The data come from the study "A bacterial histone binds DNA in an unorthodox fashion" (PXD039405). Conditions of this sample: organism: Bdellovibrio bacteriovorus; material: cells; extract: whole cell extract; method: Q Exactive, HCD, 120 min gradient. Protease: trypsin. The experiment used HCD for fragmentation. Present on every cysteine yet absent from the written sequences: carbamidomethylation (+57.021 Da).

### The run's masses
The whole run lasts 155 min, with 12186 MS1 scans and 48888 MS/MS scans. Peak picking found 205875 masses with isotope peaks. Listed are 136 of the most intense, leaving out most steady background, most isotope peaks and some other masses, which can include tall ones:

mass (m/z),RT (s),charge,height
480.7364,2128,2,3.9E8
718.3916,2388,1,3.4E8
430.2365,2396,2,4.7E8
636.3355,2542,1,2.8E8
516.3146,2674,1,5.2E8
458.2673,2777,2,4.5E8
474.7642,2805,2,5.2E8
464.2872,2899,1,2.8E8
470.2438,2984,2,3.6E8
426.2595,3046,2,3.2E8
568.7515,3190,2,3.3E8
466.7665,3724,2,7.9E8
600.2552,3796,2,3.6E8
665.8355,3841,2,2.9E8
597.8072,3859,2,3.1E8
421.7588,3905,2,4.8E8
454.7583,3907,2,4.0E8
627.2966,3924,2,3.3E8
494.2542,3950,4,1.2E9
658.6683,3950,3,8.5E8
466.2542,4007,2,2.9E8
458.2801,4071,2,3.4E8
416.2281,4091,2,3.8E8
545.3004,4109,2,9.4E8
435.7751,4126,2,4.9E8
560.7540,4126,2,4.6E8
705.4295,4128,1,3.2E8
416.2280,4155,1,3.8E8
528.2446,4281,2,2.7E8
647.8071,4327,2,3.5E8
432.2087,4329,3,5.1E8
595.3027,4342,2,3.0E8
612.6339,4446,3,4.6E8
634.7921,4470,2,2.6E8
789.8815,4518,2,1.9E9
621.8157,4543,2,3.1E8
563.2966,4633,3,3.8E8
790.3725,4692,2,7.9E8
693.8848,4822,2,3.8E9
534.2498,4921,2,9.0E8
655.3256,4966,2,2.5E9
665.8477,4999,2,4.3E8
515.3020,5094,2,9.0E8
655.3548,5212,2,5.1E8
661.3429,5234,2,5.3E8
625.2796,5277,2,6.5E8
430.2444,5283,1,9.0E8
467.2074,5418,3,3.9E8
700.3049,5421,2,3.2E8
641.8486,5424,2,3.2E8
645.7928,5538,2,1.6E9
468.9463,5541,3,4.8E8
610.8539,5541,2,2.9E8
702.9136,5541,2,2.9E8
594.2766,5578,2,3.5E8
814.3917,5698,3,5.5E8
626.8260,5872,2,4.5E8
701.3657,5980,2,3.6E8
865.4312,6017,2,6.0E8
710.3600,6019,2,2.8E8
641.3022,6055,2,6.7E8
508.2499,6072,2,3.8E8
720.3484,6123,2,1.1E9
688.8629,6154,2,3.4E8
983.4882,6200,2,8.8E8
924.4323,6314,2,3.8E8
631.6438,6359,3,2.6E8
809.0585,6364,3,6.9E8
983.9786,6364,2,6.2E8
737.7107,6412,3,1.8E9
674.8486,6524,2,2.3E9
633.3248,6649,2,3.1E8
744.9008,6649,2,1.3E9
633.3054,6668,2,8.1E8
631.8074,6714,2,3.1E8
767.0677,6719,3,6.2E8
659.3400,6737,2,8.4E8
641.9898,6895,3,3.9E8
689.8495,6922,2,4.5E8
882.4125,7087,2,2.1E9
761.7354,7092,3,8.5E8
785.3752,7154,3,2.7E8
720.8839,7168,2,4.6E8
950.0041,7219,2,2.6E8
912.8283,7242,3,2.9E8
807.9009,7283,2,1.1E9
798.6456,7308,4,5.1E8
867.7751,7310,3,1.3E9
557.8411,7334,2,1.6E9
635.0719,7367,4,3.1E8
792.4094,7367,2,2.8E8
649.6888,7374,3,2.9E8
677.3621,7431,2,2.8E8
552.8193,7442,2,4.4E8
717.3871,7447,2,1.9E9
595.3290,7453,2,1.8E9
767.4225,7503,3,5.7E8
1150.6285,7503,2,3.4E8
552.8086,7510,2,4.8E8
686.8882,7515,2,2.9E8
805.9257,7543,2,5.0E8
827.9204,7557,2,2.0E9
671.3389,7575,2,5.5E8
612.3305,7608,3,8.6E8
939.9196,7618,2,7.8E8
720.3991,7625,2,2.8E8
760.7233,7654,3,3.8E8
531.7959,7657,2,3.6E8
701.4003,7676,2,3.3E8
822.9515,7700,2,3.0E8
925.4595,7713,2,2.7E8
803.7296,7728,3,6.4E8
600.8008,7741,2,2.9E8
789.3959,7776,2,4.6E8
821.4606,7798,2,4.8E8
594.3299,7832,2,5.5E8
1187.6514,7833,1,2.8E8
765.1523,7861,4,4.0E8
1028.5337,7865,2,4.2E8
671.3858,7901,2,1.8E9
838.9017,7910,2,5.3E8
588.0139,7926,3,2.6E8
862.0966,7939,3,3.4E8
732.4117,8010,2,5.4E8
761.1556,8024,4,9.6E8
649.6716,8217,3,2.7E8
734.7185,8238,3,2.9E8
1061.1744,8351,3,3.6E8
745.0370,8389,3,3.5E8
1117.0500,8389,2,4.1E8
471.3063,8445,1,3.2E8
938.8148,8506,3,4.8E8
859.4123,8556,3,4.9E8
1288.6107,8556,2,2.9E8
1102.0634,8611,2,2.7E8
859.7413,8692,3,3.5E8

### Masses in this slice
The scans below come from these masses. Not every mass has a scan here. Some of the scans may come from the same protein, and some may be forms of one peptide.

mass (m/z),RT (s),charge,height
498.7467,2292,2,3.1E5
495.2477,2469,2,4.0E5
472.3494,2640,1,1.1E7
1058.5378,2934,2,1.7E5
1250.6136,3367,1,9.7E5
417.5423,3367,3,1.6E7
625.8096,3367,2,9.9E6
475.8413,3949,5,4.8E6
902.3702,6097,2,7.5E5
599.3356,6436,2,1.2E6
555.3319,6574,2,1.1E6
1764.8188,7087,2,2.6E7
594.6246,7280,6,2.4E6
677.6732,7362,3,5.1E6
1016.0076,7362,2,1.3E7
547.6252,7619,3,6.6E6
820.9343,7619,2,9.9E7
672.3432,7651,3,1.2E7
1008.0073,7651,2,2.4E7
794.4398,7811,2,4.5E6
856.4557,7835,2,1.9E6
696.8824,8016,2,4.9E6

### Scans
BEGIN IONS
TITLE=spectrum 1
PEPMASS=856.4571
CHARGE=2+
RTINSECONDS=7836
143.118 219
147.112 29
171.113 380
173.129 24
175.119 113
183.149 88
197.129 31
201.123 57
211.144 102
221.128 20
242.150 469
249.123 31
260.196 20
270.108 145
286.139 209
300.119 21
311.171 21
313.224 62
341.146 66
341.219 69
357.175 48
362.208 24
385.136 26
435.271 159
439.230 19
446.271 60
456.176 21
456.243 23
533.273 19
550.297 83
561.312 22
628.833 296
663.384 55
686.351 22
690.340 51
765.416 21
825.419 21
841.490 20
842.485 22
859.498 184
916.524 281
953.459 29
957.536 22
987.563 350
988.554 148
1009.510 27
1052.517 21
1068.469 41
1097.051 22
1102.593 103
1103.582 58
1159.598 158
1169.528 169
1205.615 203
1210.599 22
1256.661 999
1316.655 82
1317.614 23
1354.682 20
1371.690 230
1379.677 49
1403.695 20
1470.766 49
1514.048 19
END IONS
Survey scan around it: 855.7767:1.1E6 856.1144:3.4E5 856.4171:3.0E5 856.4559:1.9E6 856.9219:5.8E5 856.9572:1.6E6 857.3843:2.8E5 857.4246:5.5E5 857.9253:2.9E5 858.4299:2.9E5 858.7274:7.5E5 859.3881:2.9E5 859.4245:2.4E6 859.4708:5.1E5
Identified fragments: {"143.118": "a2", "171.113": "b2", "175.119": "y1", "197.129": "internal PV", "242.150": "b3", "270.108": "internal DPG", "286.139": "internal AVD", "313.224": "a4", "341.146": "internal PGDA", "341.219": "b4", "385.136": "internal DPGD", "435.271": "y3", "456.243": "b5", "533.273": "y4-NH3", "550.297": "y4", "628.833": "y12^2+", "663.384": "y5", "686.351": "y13^2+", "841.490": "y7-H2O", "842.485": "y7-NH3", "859.498": "y7", "916.524": "y8", "987.563": "y9", "1102.593": "y10", "1159.598": "y11", "1256.661": "y12", "1371.690": "y13", "1470.766": "y14"}
Rank 1: AVAVDPGDAGPVIDFLR
ID confidence: very high

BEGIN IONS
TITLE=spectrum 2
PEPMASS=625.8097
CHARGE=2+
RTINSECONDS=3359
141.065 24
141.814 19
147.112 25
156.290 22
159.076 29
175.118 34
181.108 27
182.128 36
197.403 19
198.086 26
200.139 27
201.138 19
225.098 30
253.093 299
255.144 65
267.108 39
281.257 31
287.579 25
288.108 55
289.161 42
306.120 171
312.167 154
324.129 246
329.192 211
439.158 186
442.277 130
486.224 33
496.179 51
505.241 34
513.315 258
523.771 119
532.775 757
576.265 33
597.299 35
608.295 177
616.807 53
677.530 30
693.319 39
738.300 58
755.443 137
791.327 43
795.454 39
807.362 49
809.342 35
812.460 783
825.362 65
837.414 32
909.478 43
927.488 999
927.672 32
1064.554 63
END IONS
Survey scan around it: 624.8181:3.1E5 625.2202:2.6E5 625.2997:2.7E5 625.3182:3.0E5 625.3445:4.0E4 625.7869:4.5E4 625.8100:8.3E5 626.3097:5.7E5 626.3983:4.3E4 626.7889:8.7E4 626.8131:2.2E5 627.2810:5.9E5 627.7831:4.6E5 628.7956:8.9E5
Identified fragments: {"159.076": "a2", "175.118": "y1", "225.098": "internal HD-CO", "253.093": "internal HD", "255.144": "y2-NH3", "267.108": "internal EH", "306.120": "b3-H2O", "312.167": "y3-NH3", "324.129": "b3", "329.192": "y3", "439.158": "b4", "442.277": "y4", "496.179": "b5", "513.315": "y5", "523.771": "y10-H2O^2+", "532.775": "y10^2+", "597.299": "y11^2+", "616.807": "p-H2O^2+", "738.300": "b7", "755.443": "y7", "791.327": "b8-H2O", "809.342": "b8", "812.460": "y8", "909.478": "y9-H2O", "927.488": "y9", "1064.554": "y10"}
Rank 1: GEHDGELAIGPR
ID confidence: very high

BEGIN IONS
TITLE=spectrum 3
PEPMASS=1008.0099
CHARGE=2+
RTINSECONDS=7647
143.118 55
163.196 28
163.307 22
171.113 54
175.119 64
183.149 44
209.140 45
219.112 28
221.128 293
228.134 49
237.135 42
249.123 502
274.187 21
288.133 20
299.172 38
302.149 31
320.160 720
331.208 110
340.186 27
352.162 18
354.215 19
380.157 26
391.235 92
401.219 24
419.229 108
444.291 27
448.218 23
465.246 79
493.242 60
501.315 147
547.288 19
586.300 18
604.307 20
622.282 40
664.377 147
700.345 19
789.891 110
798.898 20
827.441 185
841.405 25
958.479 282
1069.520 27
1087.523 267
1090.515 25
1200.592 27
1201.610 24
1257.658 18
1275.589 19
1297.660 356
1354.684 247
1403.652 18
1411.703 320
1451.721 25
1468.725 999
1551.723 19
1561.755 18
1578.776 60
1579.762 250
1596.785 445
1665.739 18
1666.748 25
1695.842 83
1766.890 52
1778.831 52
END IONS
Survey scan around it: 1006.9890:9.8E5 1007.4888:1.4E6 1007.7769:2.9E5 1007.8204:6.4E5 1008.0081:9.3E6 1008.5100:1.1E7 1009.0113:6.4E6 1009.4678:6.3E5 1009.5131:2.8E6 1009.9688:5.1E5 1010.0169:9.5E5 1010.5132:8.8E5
Identified fragments: {"143.118": "internal AV-CO", "171.113": "internal AV", "175.119": "y1", "219.112": "internal FA", "221.128": "a2", "228.134": "internal VQ", "249.123": "b2", "274.187": "y2", "299.172": "internal AVQ", "302.149": "b3-H2O", "320.160": "b3", "331.208": "y3", "340.186": "internal PIE", "391.235": "a4", "401.219": "b4-H2O", "419.229": "b4", "444.291": "y4", "501.315": "y5", "547.288": "b5", "586.300": "b6-H2O", "604.307": "b6", "664.377": "y6", "700.345": "b8-H2O", "789.891": "y15-H2O^2+", "798.898": "y15^2+", "827.441": "y7", "958.479": "y8", "1069.520": "y9-H2O", "1087.523": "y9", "1297.660": "y11", "1354.684": "y12", "1411.703": "y13", "1468.725": "y14", "1578.776": "y15-H2O", "1579.762": "y15-NH3", "1596.785": "y15", "1695.842": "y16", "1766.890": "y17"}
Rank 1: TFAVQGGGPIEMYYGLGVR
ID confidence: very high

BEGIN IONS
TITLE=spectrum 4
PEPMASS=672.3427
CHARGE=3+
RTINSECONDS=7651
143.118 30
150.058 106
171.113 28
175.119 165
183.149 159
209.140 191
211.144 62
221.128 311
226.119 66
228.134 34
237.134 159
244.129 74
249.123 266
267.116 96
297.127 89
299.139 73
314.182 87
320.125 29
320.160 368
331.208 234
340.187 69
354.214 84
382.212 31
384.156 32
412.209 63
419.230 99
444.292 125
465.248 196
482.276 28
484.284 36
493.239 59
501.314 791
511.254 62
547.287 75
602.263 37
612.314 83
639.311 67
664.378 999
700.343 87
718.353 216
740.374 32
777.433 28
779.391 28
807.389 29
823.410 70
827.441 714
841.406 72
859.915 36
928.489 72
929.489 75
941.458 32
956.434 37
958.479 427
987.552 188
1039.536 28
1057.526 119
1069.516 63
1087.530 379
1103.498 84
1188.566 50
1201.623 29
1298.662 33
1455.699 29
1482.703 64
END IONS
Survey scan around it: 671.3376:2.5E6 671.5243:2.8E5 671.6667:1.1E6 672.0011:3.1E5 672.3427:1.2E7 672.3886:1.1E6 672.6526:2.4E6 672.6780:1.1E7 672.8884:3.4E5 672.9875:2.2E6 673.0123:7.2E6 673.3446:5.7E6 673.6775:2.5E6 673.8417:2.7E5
The same neutral mass as scan 3, at another charge and at about the same time. Recurring here: scan 3's y1, y3, y4, y5, y6, y7, y8 and y9.
Identified fragments: {"143.118": "internal AV-CO", "171.113": "internal AV", "175.119": "y1", "183.149": "internal PI-CO", "211.144": "internal PI", "221.128": "a2", "228.134": "internal VQ", "249.123": "b2", "314.182": "y3-NH3", "320.160": "b3", "331.208": "y3", "340.187": "internal PIE", "384.156": "internal YYG", "419.230": "b4", "444.292": "y4", "484.284": "y5-NH3", "501.314": "y5", "547.287": "b5", "664.378": "y6", "700.343": "b8-H2O", "718.353": "b8", "827.441": "y7", "928.489": "b10", "929.489": "b10 M+1", "941.458": "y8-NH3", "958.479": "y8", "1057.526": "b11", "1069.516": "y9-H2O", "1087.530": "y9", "1188.566": "b12"}
Rank 1: TFAVQGGGPIEMYYGLGVR
ID confidence: very high

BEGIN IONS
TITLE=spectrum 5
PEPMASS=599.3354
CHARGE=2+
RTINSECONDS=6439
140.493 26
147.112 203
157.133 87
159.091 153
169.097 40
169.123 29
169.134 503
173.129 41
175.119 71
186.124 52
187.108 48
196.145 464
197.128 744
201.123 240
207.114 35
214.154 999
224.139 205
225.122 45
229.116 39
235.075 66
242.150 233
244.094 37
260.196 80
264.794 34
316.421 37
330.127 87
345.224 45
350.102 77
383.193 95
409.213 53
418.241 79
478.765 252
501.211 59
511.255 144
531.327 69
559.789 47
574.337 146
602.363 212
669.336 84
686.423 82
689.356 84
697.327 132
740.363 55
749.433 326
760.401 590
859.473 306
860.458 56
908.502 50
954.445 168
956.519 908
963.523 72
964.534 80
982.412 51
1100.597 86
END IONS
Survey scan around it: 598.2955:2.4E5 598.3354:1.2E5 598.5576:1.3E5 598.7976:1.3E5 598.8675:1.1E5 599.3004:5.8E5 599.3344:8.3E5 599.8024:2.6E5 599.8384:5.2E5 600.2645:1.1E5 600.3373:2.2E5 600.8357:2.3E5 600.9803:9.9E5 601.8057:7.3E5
Identified fragments: {"147.112": "y1", "159.091": "imm. W", "169.134": "internal PV-CO", "197.128": "internal PV", "214.154": "a2", "224.139": "b2-H2O", "225.122": "b2-NH3", "242.150": "b2", "244.094": "internal DQ", "260.196": "y2", "383.193": "internal PVAD", "478.765": "y8^2+", "501.211": "internal ADQW", "574.337": "y4", "689.356": "y5", "697.327": "internal PVADQW", "760.401": "y6", "859.473": "y7", "956.519": "y8"}
Rank 1: QIPVADQWLK
ID confidence: very high

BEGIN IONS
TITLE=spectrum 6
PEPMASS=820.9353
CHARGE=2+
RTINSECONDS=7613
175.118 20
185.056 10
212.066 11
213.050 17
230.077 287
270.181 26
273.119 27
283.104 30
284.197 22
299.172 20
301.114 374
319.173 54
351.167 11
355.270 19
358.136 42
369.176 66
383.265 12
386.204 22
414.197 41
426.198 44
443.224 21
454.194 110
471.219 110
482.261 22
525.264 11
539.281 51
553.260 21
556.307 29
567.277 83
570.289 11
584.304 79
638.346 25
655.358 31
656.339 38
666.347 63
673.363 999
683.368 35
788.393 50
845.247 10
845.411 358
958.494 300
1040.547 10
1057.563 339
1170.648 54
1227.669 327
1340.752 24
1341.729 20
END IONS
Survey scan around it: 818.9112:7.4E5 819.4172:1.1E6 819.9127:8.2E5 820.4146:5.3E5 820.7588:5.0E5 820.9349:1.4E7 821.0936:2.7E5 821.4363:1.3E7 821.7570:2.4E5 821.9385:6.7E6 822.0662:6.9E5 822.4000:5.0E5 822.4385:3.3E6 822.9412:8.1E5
Identified fragments: {"175.118": "y1", "212.066": "b2-H2O", "213.050": "b2-NH3", "230.077": "b2", "270.181": "internal GIV", "273.119": "a3", "283.104": "b3-H2O", "284.197": "internal IGI", "299.172": "internal NAI", "301.114": "b3", "319.173": "y3", "383.265": "internal IGIV", "386.204": "a4", "414.197": "b4", "443.224": "a5", "454.194": "b5-NH3", "471.219": "b5", "556.307": "a6", "567.277": "b6-NH3", "584.304": "b6", "655.358": "y7-H2O", "656.339": "y7-NH3", "666.347": "b7-NH3", "673.363": "y7", "683.368": "b7", "788.393": "y8", "845.411": "y9", "958.494": "y10", "1057.563": "y11", "1170.648": "y12", "1227.669": "y13", "1340.752": "y14"}
Rank 1: DNAIGIVLGDPSGISGR
ID confidence: very high

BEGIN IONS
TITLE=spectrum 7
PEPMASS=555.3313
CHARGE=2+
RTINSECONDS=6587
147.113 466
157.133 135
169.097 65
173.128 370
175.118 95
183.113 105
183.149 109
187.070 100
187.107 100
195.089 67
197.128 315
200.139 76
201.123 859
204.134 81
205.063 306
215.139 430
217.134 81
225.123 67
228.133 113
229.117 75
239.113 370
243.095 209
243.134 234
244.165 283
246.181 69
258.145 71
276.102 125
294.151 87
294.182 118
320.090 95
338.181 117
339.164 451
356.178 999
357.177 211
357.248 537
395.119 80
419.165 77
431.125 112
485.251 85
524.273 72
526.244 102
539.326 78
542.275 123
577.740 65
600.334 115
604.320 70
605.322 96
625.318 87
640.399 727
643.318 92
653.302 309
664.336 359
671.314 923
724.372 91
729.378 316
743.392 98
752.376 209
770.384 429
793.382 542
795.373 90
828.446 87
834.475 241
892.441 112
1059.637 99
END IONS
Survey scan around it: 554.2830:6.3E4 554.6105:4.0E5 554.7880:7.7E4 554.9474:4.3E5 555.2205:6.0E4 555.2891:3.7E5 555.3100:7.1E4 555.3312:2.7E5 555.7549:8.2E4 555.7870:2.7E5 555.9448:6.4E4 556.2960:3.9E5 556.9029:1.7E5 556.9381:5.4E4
Identified fragments: {"147.113": "y1", "215.139": "a2", "225.123": "b2-H2O", "243.134": "b2", "339.164": "b3-H2O", "357.177": "b3", "357.248": "y3", "640.399": "y6"}
Rank 1: ELNLPSVPLK
ID confidence: high

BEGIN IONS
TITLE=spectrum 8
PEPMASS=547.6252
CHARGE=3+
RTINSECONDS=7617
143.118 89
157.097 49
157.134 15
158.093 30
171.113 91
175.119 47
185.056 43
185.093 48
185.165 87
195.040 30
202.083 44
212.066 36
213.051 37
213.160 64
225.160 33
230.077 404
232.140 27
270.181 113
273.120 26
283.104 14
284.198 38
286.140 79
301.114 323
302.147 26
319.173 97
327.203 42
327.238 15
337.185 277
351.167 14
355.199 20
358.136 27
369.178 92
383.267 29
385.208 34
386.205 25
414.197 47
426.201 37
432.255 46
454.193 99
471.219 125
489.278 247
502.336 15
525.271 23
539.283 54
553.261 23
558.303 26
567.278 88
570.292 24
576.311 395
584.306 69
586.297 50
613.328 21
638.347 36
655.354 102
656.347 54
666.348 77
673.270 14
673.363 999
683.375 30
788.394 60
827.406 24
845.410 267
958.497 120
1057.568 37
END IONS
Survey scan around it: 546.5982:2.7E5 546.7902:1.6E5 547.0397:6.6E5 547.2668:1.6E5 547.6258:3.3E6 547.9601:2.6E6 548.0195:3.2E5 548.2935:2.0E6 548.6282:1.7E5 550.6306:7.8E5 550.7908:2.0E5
Same neutral mass as scan 6, in a different charge state and at about the same time. Shared peaks include scan 6's b7, y1, y3, y7, y8, y9, y10 and y11.
Identified fragments: {"143.118": "internal IG-CO", "157.097": "internal PS-CO", "158.093": "y1-NH3", "171.113": "internal IG", "175.119": "y1", "185.093": "internal PS", "185.165": "internal IV-CO", "202.083": "a2", "212.066": "b2-H2O", "213.051": "b2-NH3", "213.160": "internal IV", "230.077": "b2", "232.140": "y2", "270.181": "internal GIV", "273.120": "a3", "283.104": "b3-H2O", "284.198": "internal IGI", "286.140": "internal LGD", "301.114": "b3", "302.147": "y3-NH3", "319.173": "y3", "337.185": "y7^2+", "355.199": "internal PSGI", "383.267": "internal IGIV", "385.208": "internal VLGD", "386.205": "a4", "414.197": "b4", "432.255": "y4", "454.193": "b5-NH3", "471.219": "b5", "489.278": "y5", "558.303": "y6-H2O", "567.278": "b6-NH3", "576.311": "y6", "584.306": "b6", "655.354": "y7-H2O", "666.348": "b7-NH3", "673.363": "y7", "683.375": "b7", "788.394": "y8", "827.406": "y9-H2O", "845.410": "y9", "958.497": "y10", "1057.568": "y11"}
Rank 1: DNAIGIVLGDPSGISGR
ID confidence: very high

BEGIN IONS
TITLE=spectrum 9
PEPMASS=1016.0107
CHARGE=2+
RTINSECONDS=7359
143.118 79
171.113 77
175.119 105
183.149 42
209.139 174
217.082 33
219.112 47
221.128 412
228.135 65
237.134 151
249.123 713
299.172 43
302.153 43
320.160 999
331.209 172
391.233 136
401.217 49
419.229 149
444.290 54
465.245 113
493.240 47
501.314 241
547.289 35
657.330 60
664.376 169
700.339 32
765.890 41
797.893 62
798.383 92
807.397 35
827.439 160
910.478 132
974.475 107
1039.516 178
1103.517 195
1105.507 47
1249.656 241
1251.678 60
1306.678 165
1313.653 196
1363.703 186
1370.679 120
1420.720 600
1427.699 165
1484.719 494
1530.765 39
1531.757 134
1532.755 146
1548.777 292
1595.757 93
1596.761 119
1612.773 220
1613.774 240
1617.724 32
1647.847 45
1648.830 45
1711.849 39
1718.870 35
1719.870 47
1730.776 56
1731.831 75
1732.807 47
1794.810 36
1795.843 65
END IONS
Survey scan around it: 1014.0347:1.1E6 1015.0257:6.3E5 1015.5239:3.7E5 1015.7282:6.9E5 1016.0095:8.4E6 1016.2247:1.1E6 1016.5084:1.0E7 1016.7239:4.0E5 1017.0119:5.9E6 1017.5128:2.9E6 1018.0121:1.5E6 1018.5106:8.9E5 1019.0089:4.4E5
Relative to scan 4, the neutral mass is about 16.00 Da heavier. Recurring here: that scan's b4, b5, y1, y3, y4, y5, y6 and y7. Shifted by that mass: scan 4's y8 to 974.475, y9 to 1103.517.
Identified fragments: {"143.118": "internal AV-CO", "171.113": "internal AV", "175.119": "y1", "219.112": "internal FA", "221.128": "a2", "228.135": "internal VQ", "249.123": "b2", "299.172": "internal AVQ", "302.153": "b3-H2O", "320.160": "b3", "331.209": "y3", "391.233": "a4", "401.217": "b4-H2O", "419.229": "b4", "444.290": "y4", "501.314": "y5", "547.289": "b5", "657.330": "y11^2+", "664.376": "y6", "700.339": "b8-H2O", "797.893": "y15-H2O^2+", "798.383": "b9-NH3", "827.439": "y7", "910.478": "b10-H2O", "974.475": "y8", "1039.516": "b11-H2O", "1103.517": "y9", "1249.656": "y11-CH4SO", "1306.678": "y12-CH4SO", "1313.653": "y11", "1363.703": "y13-CH4SO", "1370.679": "y12", "1420.720": "y14-CH4SO", "1427.699": "y13", "1484.719": "y14", "1548.777": "y15-CH4SO", "1595.757": "y15-NH3", "1596.761": "y15-NH3 M+1", "1612.773": "y15", "1613.774": "y15 M+1", "1647.847": "y16-CH4SO", "1711.849": "y16"}
Rank 1: TFAVQGGGPIEM(+15.99)YYGLGVR
ID confidence: high

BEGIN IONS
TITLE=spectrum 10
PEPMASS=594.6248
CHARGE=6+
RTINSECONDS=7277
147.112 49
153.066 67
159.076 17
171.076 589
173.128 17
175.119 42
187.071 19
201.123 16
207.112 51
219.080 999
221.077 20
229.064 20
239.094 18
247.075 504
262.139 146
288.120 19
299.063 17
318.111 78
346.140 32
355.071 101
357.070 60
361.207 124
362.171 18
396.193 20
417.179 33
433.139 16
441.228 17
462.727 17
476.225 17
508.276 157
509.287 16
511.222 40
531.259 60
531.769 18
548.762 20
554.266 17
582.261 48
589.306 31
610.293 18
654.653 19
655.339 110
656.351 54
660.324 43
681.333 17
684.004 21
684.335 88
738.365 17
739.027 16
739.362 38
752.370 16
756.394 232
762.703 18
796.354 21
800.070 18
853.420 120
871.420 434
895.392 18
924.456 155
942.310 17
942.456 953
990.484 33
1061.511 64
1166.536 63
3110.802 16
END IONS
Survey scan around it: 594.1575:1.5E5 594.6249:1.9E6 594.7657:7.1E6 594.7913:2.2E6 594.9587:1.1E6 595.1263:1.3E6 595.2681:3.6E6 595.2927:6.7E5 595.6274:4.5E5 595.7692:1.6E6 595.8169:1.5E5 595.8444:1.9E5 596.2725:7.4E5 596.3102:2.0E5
Identified fragments: {"159.076": "b2", "175.119": "y1", "462.727": "y7^2+", "476.225": "y3", "531.259": "y8^2+", "589.306": "y4", "660.324": "y17^3+", "684.004": "y18^3+", "738.365": "y19^3+", "752.370": "y5", "796.354": "b8", "853.420": "y6", "924.456": "y7", "1061.511": "y8", "1166.536": "b12"}
Rank 1: ASLDGQHSIEGALAYATGDHSGLHIHATYLWDR
ID confidence: high

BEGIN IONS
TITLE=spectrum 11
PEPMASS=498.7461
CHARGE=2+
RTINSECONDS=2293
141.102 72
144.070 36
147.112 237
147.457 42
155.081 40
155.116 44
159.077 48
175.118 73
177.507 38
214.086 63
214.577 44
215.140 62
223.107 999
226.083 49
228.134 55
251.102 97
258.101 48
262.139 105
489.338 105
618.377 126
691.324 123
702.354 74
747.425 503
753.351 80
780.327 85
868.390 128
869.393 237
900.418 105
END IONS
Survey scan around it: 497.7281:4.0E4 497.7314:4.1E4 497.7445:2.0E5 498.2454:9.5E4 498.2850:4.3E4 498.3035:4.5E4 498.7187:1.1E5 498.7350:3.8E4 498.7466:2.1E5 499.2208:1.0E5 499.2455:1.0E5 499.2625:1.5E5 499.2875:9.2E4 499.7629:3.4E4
Identified fragments: none made
Rank 1: no peptide assigned

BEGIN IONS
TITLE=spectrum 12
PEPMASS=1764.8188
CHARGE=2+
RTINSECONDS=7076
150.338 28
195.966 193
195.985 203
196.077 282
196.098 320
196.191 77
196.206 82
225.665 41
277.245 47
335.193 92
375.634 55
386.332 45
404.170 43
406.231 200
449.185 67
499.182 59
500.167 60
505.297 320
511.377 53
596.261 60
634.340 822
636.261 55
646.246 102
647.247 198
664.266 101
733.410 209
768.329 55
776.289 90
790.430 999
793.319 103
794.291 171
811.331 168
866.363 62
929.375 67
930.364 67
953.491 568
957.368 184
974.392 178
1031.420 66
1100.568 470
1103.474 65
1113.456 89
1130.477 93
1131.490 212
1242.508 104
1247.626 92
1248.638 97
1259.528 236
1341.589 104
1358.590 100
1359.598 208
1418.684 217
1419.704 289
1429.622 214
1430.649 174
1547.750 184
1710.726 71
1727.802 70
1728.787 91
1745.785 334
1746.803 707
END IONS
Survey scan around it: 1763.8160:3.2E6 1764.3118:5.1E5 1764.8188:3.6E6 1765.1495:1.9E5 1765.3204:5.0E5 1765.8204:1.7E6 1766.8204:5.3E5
Identified fragments: none made
Rank 1: unknown

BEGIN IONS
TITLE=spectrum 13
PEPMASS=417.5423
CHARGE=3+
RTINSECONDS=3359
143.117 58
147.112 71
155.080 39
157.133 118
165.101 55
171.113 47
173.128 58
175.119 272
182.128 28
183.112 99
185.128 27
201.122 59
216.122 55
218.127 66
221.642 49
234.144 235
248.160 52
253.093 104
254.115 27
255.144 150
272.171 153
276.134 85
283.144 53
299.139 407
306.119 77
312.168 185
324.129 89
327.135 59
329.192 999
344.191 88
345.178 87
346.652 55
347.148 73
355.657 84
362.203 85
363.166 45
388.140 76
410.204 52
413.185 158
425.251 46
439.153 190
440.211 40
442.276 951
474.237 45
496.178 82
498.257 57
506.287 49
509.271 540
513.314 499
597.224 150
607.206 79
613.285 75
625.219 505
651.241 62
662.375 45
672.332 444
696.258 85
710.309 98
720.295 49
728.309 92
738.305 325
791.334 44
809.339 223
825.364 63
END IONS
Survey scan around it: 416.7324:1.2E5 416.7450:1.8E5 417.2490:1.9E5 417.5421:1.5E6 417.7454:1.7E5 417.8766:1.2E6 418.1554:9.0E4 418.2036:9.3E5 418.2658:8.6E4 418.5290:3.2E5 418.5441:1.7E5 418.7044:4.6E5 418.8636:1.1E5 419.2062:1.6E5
Same neutral mass as scan 2, at another charge and at about the same time. Shared peaks include scan 2's b4, b5, b7, b8, y1, y3, y4 and y5.
Identified fragments: {"143.117": "internal IG-CO", "155.080": "internal GP", "157.133": "internal LA-CO", "165.101": "y3^2+", "171.113": "internal IG", "175.119": "y1", "185.128": "internal LA", "221.642": "y4^2+", "253.093": "internal HD", "255.144": "y2-NH3", "272.171": "y2", "306.119": "b3-H2O", "312.168": "y3-NH3", "324.129": "b3", "329.192": "y3", "425.251": "y4-NH3", "439.153": "b4", "442.276": "y4", "496.178": "b5", "513.314": "y5", "597.224": "a6", "607.206": "b6-H2O", "625.219": "b6", "710.309": "a7", "720.295": "b7-H2O", "738.305": "b7", "791.334": "b8-H2O", "809.339": "b8"}
Rank 1: GEHDGELAIGPR
ID confidence: very high

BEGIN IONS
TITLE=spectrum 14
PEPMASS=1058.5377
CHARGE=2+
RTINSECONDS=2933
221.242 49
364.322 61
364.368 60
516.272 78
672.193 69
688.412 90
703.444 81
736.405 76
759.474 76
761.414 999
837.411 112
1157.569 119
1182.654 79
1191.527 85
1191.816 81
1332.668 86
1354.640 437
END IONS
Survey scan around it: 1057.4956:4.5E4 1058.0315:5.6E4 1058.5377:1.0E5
Identified fragments: none made
Rank 1: no reliable match

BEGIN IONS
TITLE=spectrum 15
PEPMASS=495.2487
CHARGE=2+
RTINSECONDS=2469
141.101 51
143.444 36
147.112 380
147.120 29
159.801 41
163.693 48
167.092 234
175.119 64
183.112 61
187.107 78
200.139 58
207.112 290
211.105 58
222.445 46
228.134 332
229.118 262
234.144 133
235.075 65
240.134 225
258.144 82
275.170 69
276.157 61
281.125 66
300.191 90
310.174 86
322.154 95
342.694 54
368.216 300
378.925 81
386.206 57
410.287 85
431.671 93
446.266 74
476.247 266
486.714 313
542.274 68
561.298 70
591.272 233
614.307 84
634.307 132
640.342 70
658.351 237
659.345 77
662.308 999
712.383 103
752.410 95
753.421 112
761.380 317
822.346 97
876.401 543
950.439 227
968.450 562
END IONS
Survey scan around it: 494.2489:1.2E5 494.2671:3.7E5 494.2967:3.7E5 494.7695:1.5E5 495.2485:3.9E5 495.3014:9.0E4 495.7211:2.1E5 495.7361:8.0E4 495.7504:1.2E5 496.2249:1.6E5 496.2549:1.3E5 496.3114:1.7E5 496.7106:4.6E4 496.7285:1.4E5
Identified fragments: none made
Rank 1: not identified

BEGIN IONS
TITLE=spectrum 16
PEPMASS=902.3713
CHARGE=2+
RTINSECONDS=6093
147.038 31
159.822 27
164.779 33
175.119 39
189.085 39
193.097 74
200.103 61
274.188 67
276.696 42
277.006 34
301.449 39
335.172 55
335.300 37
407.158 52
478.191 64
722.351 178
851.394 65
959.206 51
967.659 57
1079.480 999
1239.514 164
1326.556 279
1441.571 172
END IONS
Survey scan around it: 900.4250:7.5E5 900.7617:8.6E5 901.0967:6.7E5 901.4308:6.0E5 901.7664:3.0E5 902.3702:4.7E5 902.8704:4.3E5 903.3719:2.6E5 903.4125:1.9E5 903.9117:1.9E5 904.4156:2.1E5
Identified fragments: {"175.119": "y1", "200.103": "b3", "274.188": "y2", "407.158": "internal AGYD", "478.191": "b5", "722.351": "y6", "851.394": "y7", "1079.480": "y9", "1239.514": "y10", "1326.556": "y11", "1441.571": "y12"}
Rank 1: AAGYDSCPMEGFDEVR
ID confidence: very high

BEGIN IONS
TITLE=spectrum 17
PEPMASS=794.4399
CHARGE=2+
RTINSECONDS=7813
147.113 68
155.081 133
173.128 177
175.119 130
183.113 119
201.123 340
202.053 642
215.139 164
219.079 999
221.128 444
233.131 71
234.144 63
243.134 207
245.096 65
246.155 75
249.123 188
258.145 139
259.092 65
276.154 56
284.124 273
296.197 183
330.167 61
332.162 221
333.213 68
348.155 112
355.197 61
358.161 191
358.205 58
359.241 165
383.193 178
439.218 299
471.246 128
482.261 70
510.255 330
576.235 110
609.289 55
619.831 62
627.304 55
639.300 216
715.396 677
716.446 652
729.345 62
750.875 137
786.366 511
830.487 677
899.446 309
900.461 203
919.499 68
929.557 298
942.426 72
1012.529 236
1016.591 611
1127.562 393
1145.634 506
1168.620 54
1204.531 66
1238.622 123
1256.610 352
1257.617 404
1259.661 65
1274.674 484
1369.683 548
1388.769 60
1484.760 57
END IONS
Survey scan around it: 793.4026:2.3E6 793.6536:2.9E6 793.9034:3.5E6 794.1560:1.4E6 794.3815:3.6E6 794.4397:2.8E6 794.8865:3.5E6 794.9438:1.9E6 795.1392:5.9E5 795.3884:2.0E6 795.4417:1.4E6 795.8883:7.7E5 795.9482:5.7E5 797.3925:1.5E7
Identified fragments: {"173.128": "a2", "175.119": "y1", "183.113": "b2-H2O", "201.123": "b2", "246.155": "y2", "296.197": "b3-H2O", "330.167": "internal SIE", "359.241": "y3", "716.446": "y6", "830.487": "y7", "929.557": "y8", "1016.591": "y9", "1145.634": "y10", "1274.674": "y11"}
Rank 1: LSIEESVNPFLLAR
ID confidence: very high
Likely co-fragmented peptide: AM(+15.99)IEDLIFEAYEK (2+, m/z 794.38): y1 147.113, b2 219.079, y2 276.154, b3 332.162, y3 439.218, y4 510.255, b5 576.235, y5 639.300, y6 786.366, y7 899.446, y8 1012.529, y9 1127.562, y10 1256.610, y11 1369.683

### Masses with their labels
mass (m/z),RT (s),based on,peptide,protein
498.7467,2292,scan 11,no label,-
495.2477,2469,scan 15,no label,-
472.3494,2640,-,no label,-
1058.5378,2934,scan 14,no label,-
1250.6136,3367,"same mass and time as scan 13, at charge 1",GEHDGELAIGPR,Outer membrane protein beta-barrel domain-containing protein (Q6MMD2)
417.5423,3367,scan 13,GEHDGELAIGPR,Outer membrane protein beta-barrel domain-containing protein (Q6MMD2)
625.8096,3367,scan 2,GEHDGELAIGPR,Outer membrane protein beta-barrel domain-containing protein (Q6MMD2)
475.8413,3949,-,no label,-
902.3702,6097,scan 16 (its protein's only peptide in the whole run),AAGYDSCPMEGFDEVR,Nitroreductase family protein (Q6ML69) (rests on one peptide)
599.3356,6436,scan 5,QIPVADQWLK,gloB
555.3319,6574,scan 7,ELNLPSVPLK,gloB
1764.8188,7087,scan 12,no label,-
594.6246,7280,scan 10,ASLDGQHSIEGALAYATGDHSGLHIHATYLWDR,Outer membrane protein beta-barrel domain-containing protein (Q6MMD2)
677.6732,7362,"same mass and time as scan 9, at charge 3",TFAVQGGGPIEM(+15.99)YYGLGVR,Outer membrane protein beta-barrel domain-containing protein (Q6MMD2)
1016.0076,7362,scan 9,TFAVQGGGPIEM(+15.99)YYGLGVR,Outer membrane protein beta-barrel domain-containing protein (Q6MMD2)
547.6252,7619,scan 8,DNAIGIVLGDPSGISGR,Outer membrane protein beta-barrel domain-containing protein (Q6MMD2)
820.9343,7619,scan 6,DNAIGIVLGDPSGISGR,Outer membrane protein beta-barrel domain-containing protein (Q6MMD2)
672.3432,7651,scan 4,TFAVQGGGPIEMYYGLGVR,Outer membrane protein beta-barrel domain-containing protein (Q6MMD2)
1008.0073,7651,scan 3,TFAVQGGGPIEMYYGLGVR,Outer membrane protein beta-barrel domain-containing protein (Q6MMD2)
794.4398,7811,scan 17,LSIEESVNPFLLAR,gloB
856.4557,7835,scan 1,AVAVDPGDAGPVIDFLR,gloB
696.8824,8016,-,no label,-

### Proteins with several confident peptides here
- Scans 1, 5, 7 and 17: 4 peptides of Hydroxyacylglutathione hydrolase (gloB, Q6ML19). These scans cover residues 29-45, 87-96 and 213-236 of its 251 residues.
- Scans 2, 3, 4, 6, 8, 9, 10 and 13: 4 peptides of Outer membrane protein beta-barrel domain-containing protein (Bd1703, Q6MMD2). These scans cover residues 15-64, 67-85 and 92-103 of its 147 residues.